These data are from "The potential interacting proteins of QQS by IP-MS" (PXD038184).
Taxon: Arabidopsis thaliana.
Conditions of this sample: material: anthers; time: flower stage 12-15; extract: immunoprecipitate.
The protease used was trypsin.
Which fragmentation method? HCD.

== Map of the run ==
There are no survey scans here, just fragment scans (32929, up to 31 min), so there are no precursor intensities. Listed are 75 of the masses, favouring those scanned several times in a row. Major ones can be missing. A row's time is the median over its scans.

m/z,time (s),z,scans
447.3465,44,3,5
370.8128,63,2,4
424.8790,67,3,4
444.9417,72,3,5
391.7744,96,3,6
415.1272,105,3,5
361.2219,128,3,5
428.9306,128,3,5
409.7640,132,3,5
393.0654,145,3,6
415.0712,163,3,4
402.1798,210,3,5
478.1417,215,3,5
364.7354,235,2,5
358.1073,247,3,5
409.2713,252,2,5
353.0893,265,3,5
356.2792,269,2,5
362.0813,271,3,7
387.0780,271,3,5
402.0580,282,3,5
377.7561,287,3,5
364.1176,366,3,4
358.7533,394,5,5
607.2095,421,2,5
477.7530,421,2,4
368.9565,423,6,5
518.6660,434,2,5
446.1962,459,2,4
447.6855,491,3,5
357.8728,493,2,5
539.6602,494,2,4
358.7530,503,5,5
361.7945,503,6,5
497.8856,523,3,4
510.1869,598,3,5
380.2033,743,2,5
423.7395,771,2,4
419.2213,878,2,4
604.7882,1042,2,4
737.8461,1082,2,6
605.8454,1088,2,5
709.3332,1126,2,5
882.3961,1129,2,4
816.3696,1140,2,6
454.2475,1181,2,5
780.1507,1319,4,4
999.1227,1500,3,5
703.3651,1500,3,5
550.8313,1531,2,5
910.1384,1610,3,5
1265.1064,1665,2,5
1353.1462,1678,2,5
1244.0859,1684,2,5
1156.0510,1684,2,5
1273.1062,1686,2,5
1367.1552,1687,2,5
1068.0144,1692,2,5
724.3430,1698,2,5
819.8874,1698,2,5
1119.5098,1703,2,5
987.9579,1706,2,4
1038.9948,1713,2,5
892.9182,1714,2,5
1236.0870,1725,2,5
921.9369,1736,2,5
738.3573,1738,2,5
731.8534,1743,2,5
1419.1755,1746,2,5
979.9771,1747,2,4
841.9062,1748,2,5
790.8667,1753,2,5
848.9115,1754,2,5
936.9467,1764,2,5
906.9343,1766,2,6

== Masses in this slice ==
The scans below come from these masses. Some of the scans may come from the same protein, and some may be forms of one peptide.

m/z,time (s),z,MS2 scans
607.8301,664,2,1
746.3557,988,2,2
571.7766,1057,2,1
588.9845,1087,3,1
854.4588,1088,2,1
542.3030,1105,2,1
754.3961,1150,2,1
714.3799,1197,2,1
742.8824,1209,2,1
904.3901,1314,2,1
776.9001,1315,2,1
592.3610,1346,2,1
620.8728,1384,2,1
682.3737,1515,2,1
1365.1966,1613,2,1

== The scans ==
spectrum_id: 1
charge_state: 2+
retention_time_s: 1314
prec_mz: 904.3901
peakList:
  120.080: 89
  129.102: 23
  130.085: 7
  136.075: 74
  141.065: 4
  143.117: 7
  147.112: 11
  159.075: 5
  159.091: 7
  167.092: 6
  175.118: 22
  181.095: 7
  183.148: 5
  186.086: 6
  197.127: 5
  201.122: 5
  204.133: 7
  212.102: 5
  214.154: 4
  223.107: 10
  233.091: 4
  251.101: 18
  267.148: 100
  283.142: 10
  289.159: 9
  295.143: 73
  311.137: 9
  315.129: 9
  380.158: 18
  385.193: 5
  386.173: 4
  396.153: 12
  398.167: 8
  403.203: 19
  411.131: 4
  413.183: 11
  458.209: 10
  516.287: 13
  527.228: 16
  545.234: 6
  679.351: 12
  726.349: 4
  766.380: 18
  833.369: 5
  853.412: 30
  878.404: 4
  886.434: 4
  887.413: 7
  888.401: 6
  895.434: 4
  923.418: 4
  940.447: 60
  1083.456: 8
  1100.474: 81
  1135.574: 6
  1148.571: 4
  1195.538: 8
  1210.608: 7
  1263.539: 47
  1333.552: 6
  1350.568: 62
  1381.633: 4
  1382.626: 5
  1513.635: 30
Interpretation: FFYSYC[Carbamidomethyl]SSSYLNNR
Reliability: 0.99
Protein: Acetyl-coenzyme A carboxylase carboxyl transferase subunit beta, chloroplastic (accD, P56765)
Identified fragments:
120.080 imm(F)
136.075 imm(Y)
175.118 y1
223.107 int. YS-CO
233.091 int. YS-H2O
251.101 int. YS
267.148 a2
283.142 int. FY-CO
289.159 y2
295.143 b2
311.137 int. FY
380.158 int. FYS-H2O
385.193 y3-H2O
386.173 y3-NH3
398.167 int. FYS
403.203 y3
411.131 int. SYC[Carbamidomethyl]
458.209 b3
516.287 y4
527.228 b4-H2O
545.234 b4
679.351 y5
766.380 y6
853.412 y7
923.418 y8-NH3
940.447 y8
1083.456 y9-NH3
1100.474 y9
1263.539 y10
1333.552 y11-NH3
1350.568 y11
1513.635 y12

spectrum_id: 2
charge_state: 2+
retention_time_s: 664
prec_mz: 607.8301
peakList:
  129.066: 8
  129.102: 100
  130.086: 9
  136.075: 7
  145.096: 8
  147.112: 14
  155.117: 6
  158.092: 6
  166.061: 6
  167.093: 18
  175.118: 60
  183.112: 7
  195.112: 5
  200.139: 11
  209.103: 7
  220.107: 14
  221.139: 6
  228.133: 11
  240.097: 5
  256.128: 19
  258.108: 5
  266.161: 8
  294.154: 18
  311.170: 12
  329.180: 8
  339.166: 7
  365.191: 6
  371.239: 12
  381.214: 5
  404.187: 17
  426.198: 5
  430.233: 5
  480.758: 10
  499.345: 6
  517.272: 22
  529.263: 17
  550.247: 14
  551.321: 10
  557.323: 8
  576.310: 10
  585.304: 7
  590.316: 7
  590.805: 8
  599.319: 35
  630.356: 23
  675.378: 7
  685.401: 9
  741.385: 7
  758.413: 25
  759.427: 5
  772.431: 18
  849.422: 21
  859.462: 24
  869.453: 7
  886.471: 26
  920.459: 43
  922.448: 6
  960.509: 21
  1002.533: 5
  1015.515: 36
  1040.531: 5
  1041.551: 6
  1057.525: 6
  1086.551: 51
Interpretation: KAEQQLINDR
Reliability: 0.99
Protein: Aspartate aminotransferase 3, chloroplastic (ASP3, P46644)
Identified fragments:
158.092 y1-NH3
175.118 y1
183.112 b2-NH3
200.139 b2
311.170 b3-H2O
329.180 b3
404.187 y3
517.272 y4
599.319 p-NH3++
630.356 y5
741.385 y6-NH3
758.413 y6
869.453 y7-NH3
886.471 y7
1015.515 y8
1040.531 b9
1086.551 y9

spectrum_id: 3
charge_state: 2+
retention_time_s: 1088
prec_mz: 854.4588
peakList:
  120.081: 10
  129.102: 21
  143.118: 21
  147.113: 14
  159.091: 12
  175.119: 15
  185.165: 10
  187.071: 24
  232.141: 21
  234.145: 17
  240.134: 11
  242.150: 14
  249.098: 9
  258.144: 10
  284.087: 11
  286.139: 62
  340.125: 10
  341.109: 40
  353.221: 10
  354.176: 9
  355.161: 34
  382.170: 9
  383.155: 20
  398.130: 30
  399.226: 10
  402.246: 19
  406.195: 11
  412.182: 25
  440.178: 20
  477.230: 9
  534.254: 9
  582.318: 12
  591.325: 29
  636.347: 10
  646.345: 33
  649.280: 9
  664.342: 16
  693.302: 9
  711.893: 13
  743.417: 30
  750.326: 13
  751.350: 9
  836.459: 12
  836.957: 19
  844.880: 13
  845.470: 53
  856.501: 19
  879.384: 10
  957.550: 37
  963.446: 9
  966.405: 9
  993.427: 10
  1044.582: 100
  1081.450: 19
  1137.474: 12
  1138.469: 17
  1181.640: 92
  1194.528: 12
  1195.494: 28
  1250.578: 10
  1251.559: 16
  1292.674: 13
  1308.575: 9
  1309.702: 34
Interpretation: EGVIQHSTINNLGIGR
Reliability: 0.99
Protein: 2-Cys peroxiredoxin BAS1, chloroplastic (BAS1, Q96291) (or a close relative)
Identified fragments:
175.119 y1
187.071 b2
232.141 y2
242.150 int. IQ
258.144 a3
286.139 b3
399.226 b4
402.246 y4
582.318 y11-H2O++
591.325 y11++
636.347 a6
646.345 y12-H2O++
664.342 b6
711.893 y13++
743.417 y7
856.501 y8
957.550 y9
1044.582 y10
1181.640 y11
1292.674 y12-NH3
1309.702 y12

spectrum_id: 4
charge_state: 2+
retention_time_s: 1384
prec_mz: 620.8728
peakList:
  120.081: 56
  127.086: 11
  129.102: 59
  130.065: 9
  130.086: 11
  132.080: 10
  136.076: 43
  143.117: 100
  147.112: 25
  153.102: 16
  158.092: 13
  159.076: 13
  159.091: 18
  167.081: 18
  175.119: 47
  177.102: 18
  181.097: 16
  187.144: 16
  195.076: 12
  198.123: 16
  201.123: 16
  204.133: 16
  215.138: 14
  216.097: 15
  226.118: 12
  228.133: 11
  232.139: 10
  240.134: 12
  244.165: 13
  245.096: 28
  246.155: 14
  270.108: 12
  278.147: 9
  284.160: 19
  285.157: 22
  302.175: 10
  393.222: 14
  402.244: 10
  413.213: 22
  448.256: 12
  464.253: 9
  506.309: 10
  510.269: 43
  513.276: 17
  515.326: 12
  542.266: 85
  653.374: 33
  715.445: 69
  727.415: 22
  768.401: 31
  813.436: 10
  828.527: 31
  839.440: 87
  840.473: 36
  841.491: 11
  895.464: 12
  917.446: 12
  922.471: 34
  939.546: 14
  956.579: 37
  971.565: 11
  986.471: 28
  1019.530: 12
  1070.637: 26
Interpretation: [Carbamidomethyl]-LNQISILVQR
Reliability: 0.85
Protein: Cytochrome c oxidase subunit 2 (COX2, P93285)
Identified fragments:
143.117 a1
158.092 y1-NH3
175.119 y1
285.157 b2
402.244 y3
413.213 b3
515.326 y4
715.445 y6
828.527 y7
939.546 y8-NH3
956.579 y8
1070.637 y9

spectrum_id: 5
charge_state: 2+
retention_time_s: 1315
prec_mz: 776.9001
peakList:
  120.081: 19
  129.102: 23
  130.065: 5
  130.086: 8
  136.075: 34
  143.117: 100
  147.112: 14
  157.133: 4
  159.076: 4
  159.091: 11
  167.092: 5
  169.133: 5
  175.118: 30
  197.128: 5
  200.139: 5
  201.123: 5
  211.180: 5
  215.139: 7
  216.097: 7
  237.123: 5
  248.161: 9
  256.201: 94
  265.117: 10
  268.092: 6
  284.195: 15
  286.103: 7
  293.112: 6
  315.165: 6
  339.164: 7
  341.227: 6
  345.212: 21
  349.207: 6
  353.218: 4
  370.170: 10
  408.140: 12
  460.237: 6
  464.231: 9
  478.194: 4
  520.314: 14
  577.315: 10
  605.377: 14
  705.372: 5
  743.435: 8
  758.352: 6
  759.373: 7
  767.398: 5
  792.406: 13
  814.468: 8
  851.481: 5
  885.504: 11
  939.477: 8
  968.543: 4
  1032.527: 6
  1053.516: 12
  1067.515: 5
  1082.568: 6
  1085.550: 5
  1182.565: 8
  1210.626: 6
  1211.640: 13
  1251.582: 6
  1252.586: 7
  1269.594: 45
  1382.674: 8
Interpretation: [Carbamidomethyl]-LLSENFSQLDTTK
Reliability: 0.70
Protein: S-formylglutathione hydrolase (SFGH, Q8LAS8), if the peptide is right
Identified fragments:
120.081 imm(F)
129.102 y1-H2O
130.086 y1-NH3
143.117 a1
147.112 y1
201.123 int. LS
216.097 int. SQ
248.161 y2
256.201 a2
284.195 b2
349.207 y3
353.218 b3-H2O
464.231 y4
478.194 int. SENF
577.315 y5
705.372 y6
792.406 y7
939.477 y8
1053.516 y9
1182.565 y10
1251.582 y11-H2O
1252.586 y11-H2O 13C
1269.594 y11
1382.674 y12

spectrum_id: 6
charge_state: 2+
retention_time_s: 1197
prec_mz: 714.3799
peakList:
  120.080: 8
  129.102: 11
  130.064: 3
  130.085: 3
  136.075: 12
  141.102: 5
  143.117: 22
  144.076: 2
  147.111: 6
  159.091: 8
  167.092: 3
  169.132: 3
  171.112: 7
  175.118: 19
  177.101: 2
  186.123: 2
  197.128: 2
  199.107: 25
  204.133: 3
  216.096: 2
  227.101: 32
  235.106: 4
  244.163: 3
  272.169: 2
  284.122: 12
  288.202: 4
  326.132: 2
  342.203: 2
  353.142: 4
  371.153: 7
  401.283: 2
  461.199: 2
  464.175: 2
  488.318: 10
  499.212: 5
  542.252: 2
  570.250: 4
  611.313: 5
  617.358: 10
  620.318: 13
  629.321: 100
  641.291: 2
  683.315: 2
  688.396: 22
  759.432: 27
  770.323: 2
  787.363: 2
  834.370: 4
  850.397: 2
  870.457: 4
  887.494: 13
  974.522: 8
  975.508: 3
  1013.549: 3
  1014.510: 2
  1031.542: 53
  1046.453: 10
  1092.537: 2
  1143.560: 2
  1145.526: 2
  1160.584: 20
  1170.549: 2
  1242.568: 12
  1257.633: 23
Interpretation: AVPEGSQAAESLLR
Reliability: 0.99
Protein: Acetyl-coenzyme A carboxylase carboxyl transferase subunit beta, chloroplastic (accD, P56765)
Identified fragments:
143.117 a2
169.132 int. VP-CO
171.112 b2
175.118 y1
197.128 int. VP
199.107 int. PE-CO
216.096 int. SQ
227.101 int. PE
284.122 int. PEG
288.202 y2
371.153 int. PEGS
401.283 y3
488.318 y4
499.212 int. PEGSQ
570.250 int. PEGSQA
617.358 y5
620.318 y12-H2O++
629.321 y12++
688.396 y6
759.432 y7
870.457 y8-NH3
887.494 y8
974.522 y9
1014.510 y10-NH3
1031.542 y10
1143.560 y11-NH3
1160.584 y11
1257.633 y12

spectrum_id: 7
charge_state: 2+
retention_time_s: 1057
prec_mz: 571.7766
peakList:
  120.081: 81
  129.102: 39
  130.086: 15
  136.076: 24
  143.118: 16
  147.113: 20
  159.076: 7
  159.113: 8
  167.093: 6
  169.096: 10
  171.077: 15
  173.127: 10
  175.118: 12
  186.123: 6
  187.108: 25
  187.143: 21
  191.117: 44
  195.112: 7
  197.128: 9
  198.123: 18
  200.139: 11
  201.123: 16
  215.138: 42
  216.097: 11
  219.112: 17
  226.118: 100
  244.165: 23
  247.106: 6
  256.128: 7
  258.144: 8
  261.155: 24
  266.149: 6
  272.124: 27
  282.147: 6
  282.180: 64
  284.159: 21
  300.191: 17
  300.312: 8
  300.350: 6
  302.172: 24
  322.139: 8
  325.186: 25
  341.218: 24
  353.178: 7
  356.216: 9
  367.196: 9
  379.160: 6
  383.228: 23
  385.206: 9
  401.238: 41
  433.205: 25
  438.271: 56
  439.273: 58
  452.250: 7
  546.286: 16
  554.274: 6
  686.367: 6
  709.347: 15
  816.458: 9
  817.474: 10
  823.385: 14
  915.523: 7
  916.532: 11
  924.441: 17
Interpretation: AFTNYLGDNK
Reliability: 0.99
Protein: S-formylglutathione hydrolase (SFGH, Q8LAS8)
Identified fragments:
120.081 imm(F)
129.102 y1-H2O
130.086 y1-NH3
136.076 imm(Y)
147.113 y1
191.117 a2
219.112 b2
261.155 y2
379.160 int. TNY
433.205 y4
546.286 y5
709.347 y6
823.385 y7
924.441 y8

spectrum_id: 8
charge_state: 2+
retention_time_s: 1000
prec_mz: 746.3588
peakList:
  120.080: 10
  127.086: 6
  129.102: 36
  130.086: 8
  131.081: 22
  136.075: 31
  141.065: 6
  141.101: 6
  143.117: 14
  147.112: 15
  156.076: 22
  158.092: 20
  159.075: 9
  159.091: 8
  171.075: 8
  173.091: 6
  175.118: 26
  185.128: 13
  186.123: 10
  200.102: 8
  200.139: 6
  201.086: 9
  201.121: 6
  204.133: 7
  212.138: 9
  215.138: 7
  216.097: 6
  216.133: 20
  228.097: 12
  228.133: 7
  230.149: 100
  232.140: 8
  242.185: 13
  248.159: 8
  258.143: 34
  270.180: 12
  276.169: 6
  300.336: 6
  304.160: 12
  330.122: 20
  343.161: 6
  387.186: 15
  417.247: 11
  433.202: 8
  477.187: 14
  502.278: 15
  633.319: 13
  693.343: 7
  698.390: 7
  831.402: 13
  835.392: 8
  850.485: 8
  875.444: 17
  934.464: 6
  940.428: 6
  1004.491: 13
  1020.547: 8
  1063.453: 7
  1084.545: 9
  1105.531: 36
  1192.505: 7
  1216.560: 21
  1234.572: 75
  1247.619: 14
Interpretation: [Carbamidomethyl]-TVETEELTVEER
Reliability: 0.80
Protein: 14-3-3-like protein GF14 upsilon (GRF5, P42645), if the peptide is right
Identified fragments:
131.081 a1
158.092 y1-NH3
159.075 b1
175.118 y1
201.121 int. TV
215.138 int. LT
230.149 a2
258.143 b2
304.160 y2
387.186 b3
433.202 y3
633.319 y5
875.444 y7
1004.491 y8
1105.531 y9
1216.560 y10-H2O
1234.572 y10

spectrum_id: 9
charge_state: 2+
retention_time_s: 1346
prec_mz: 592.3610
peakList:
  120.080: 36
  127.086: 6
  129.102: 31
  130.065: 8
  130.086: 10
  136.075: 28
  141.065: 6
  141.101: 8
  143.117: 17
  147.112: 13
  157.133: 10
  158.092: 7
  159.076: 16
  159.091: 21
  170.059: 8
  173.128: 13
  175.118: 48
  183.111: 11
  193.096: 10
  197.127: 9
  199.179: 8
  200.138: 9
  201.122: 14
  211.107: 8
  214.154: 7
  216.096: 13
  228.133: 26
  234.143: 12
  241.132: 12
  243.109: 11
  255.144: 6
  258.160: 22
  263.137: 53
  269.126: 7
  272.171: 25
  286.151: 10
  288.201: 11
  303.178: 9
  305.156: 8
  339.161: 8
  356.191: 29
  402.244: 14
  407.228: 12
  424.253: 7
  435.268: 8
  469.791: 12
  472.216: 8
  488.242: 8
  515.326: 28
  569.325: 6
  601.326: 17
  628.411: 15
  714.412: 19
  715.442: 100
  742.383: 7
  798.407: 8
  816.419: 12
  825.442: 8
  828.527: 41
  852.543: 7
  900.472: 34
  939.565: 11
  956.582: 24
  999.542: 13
Against scan 4, this peptide measures about 57.02 Da lighter. Shared peaks include that scan's y1, y3, y4, y6, y7 and y8. Moved by the same mass: that scan's b2 to 228.133, b3 to 356.191.
Interpretation: LNQISILVQR
Reliability: 0.99
Protein: Cytochrome c oxidase subunit 2 (COX2, P93285)
Identified fragments:
158.092 y1-NH3
175.118 y1
200.138 a2
211.107 b2-NH3
228.133 b2
286.151 y2-NH3
303.178 y2
339.161 b3-NH3
356.191 b3
402.244 y3
469.791 y8-H2O++
515.326 y4
628.411 y5
715.442 y6
828.527 y7
939.565 y8-NH3
956.582 y8

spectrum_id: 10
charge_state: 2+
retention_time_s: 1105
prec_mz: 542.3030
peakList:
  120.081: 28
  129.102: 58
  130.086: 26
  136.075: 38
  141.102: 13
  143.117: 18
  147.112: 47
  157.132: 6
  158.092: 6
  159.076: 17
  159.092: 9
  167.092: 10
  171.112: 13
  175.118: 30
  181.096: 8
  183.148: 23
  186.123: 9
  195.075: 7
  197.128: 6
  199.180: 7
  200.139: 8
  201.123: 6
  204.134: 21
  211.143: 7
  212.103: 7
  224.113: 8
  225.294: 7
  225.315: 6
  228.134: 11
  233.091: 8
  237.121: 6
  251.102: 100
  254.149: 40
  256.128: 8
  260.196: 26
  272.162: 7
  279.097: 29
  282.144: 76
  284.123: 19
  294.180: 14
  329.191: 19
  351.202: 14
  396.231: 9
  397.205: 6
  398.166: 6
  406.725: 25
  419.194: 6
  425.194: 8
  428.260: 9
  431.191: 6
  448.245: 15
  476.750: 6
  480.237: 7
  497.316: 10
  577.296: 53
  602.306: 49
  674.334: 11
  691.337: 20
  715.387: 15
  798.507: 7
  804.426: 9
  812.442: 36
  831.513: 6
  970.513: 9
Interpretation: IGTPIC[Propionamide]VPGR
Reliability: 0.90
Protein: Eukaryotic translation initiation factor 5B (AT9943_LOCUS5686, A0A7G2E3E1)
Identified fragments:
143.117 a2
158.092 y1-NH3
171.112 b2
175.118 y1
254.149 b3-H2O
256.128 int. GTP
272.162 b3
329.191 y3
351.202 b4-H2O
406.725 y7++
428.260 y4
448.245 y8-H2O++
476.750 y9-H2O++
602.306 y5
715.387 y6
812.442 y7
970.513 y9

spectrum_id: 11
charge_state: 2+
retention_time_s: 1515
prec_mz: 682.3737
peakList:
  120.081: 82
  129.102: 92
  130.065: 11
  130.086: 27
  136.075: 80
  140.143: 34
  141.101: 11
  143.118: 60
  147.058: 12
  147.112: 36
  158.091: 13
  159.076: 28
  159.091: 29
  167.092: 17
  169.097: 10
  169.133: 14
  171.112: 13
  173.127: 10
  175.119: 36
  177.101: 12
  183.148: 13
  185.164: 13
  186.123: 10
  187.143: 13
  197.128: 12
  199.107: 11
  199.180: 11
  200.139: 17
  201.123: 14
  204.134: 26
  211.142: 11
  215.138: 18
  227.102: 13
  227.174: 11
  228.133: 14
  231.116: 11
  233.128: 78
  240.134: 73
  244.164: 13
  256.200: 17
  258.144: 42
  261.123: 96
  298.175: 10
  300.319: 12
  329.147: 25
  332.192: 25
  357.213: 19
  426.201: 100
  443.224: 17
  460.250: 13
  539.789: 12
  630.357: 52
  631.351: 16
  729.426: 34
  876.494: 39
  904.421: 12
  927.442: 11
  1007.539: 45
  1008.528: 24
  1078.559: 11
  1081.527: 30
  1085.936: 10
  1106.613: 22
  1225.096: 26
Interpretation: ASVVMFVGLQGAGK
Reliability: 0.99
Protein: Signal recognition particle subunit SRP54 3 (SRP-54C, P49967)
Identified fragments:
120.081 imm(F)
129.102 y1-H2O
130.086 y1-NH3
147.112 y1
159.076 b2
186.123 y2-H2O
204.134 y2
240.134 b3-H2O
258.144 b3
332.192 y4
357.213 b4
443.224 y5-NH3
460.250 y5
630.357 y7
729.426 y8
876.494 y9
1007.539 y10
1106.613 y11

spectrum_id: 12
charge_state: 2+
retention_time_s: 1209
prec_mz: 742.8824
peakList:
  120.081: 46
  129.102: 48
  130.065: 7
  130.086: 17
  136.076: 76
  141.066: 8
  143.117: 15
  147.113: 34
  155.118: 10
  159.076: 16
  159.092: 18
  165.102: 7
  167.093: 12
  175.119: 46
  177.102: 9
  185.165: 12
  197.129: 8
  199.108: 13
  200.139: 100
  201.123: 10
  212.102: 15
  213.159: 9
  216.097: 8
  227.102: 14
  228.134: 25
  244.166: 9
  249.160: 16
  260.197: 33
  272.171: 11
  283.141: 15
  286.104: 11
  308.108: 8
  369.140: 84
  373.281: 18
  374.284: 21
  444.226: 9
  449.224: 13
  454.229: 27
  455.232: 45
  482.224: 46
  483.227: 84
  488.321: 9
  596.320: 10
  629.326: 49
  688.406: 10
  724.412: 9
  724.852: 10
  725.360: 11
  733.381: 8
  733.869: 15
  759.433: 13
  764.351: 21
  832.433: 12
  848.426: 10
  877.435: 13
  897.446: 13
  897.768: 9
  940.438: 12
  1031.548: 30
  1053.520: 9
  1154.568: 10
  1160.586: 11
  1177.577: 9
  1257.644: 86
Interpretation: [Carbamidomethyl]-AVPEGSQAAESLLR
Reliability: 0.40
Protein: Acetyl-coenzyme A carboxylase carboxyl transferase subunit beta, chloroplastic (accD, P56765), if the peptide is right
Identified fragments:
175.119 y1
200.139 a2
228.134 b2
454.229 b4
488.321 y4
629.326 y12++
688.406 y6
759.433 y7
1031.548 y10
1160.586 y11
1257.644 y12

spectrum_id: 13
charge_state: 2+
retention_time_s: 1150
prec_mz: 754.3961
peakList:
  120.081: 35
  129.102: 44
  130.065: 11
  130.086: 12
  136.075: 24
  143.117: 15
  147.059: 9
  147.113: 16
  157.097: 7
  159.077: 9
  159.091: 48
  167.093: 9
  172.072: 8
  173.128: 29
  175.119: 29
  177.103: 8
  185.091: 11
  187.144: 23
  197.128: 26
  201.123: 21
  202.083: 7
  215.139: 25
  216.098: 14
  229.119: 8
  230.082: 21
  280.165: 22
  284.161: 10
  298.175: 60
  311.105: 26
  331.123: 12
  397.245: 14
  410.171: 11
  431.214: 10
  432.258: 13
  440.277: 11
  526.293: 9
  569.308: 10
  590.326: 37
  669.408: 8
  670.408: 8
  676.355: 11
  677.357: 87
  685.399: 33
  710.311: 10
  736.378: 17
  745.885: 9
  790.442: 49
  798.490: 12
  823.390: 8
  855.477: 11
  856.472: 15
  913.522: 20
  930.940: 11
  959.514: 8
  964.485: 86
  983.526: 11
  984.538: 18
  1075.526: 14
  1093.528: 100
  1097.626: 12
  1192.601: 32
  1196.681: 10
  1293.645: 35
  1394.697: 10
Interpretation: ITTVEC[Propionamide]LSGTGSLR
Reliability: 0.90
Protein: Aspartate aminotransferase 3, chloroplastic (ASP3, P46644)
Identified fragments:
159.077 int. GT
173.128 int. TV-CO
175.119 y1
187.144 a2
197.128 b2-H2O
201.123 int. TV
215.139 b2
216.098 int. GTG
229.119 int. VE
298.175 b3-H2O
397.245 b4-H2O
431.214 int. TTVE
432.258 y4
526.293 b5-H2O
590.326 y6
677.357 y7
745.885 p-NH3++
790.442 y8
964.485 y9
1075.526 y10-H2O
1093.528 y10
1192.601 y11
1293.645 y12
1394.697 y13

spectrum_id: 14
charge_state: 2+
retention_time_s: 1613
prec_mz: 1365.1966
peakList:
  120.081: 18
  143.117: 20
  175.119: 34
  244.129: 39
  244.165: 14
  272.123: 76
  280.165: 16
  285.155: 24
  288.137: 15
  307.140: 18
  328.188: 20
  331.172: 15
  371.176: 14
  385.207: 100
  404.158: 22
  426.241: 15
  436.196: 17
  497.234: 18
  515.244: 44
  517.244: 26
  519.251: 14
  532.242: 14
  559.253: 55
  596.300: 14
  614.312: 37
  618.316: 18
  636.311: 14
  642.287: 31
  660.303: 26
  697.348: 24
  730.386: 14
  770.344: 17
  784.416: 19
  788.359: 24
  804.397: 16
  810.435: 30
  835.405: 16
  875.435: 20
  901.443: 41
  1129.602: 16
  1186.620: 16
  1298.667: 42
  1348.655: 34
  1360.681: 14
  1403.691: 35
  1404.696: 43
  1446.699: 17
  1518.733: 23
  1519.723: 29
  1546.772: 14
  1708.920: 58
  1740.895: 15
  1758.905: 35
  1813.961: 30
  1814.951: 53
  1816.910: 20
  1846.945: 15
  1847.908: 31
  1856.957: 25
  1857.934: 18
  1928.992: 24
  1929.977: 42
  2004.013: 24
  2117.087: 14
Interpretation: [Carbamidomethyl]-LNTEVLGVSVDSVFSHLAWVQTDR
Reliability: 0.40
Protein: 2-Cys peroxiredoxin BAS1, chloroplastic (BAS1, Q96291) (or a close relative), if the peptide is right
Identified fragments:
120.081 imm(F)
143.117 a1
175.119 y1
285.155 b2
497.234 b4-H2O
515.244 b4
519.251 y4
596.300 b5-H2O
614.312 b5
618.316 y5
784.416 b7
804.397 y6
875.435 y7

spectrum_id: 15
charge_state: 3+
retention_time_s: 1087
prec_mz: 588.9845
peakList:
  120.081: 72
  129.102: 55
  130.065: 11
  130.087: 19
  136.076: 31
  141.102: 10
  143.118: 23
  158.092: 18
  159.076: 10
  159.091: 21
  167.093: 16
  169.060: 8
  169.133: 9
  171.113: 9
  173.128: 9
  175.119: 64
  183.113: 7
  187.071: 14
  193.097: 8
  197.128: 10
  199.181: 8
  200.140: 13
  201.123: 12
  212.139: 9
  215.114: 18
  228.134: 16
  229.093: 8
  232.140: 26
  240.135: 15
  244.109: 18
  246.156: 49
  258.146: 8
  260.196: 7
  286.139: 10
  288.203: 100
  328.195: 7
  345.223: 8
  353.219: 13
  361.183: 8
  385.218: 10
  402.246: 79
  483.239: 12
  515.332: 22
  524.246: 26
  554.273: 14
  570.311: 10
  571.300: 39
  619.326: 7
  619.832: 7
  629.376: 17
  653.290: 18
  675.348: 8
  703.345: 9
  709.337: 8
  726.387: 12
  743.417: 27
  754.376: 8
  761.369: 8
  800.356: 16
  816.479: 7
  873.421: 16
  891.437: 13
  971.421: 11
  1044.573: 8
Against scan 3, the neutral mass is about 57.03 Da heavier. Recurring here: that scan's b2, b3, y1, y2, y4, y7 and y10. Shifted by that mass, divided by the ion's charge: scan 3's y11++ to 619.832.
Interpretation: EGVIQH[Carbamidomethyl]STINNLGIGR
Reliability: 0.90
Protein: 2-Cys peroxiredoxin BAS1, chloroplastic (BAS1, Q96291) (or a close relative)
Identified fragments:
158.092 y1-NH3
159.076 a2
169.060 b2-H2O
175.119 y1
187.071 b2
215.114 y2-NH3
228.134 int. GIG
232.140 y2
258.146 a3
286.139 b3
328.195 y3-NH3
345.223 y3
361.183 b6++
385.218 y4-NH3
402.246 y4
515.332 y5
619.832 y11++
629.376 y6
675.348 y12-NH3++
703.345 b6-H2O
726.387 y7-NH3
743.417 y7
891.437 b8-H2O
1044.573 y10

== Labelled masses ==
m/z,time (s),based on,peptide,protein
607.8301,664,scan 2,KAEQQLINDR,ASP3
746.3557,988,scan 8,[Carbamidomethyl]-TVETEELTVEER (uncertain),"GRF5, if the peptide is right"
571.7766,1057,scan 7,AFTNYLGDNK,SFGH
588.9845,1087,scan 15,EGVIQH[Carbamidomethyl]STINNLGIGR,BAS1 (or a close relative)
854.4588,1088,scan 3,EGVIQHSTINNLGIGR,BAS1 (or a close relative)
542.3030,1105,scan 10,IGTPIC[Propionamide]VPGR,Eukaryotic translation initiation factor 5B (A0A7G2E3E1)
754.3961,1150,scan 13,ITTVEC[Propionamide]LSGTGSLR,ASP3
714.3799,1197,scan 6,AVPEGSQAAESLLR,accD
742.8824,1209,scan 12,[Carbamidomethyl]-AVPEGSQAAESLLR (only a guess),"accD, if the peptide is right"
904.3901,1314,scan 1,FFYSYC[Carbamidomethyl]SSSYLNNR,accD
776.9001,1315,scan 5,[Carbamidomethyl]-LLSENFSQLDTTK (uncertain),"SFGH, if the peptide is right"
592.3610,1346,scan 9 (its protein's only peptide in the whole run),LNQISILVQR,COX2 (rests on one peptide)
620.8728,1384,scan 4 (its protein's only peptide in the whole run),[Carbamidomethyl]-LNQISILVQR,COX2 (rests on one peptide)
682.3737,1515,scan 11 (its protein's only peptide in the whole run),ASVVMFVGLQGAGK,SRP-54C (rests on one peptide)
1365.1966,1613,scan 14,[Carbamidomethyl]-LNTEVLGVSVDSVFSHLAWVQTDR (only a guess),"BAS1 (or a close relative), if the peptide is right"

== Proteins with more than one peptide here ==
- Scans 1 and 6: 2 peptides of Acetyl-coenzyme A carboxylase carboxyl transferase subunit beta, chloroplastic (accD, P56765). These scans cover residues 117-130 and 443-456 of its 488 residues. Scan 12 may belong here too.
- Scans 2 and 13: 2 peptides of Aspartate aminotransferase 3, chloroplastic (ASP3, P46644). These scans cover residues 98-107 and 143-156 of its 449 residues.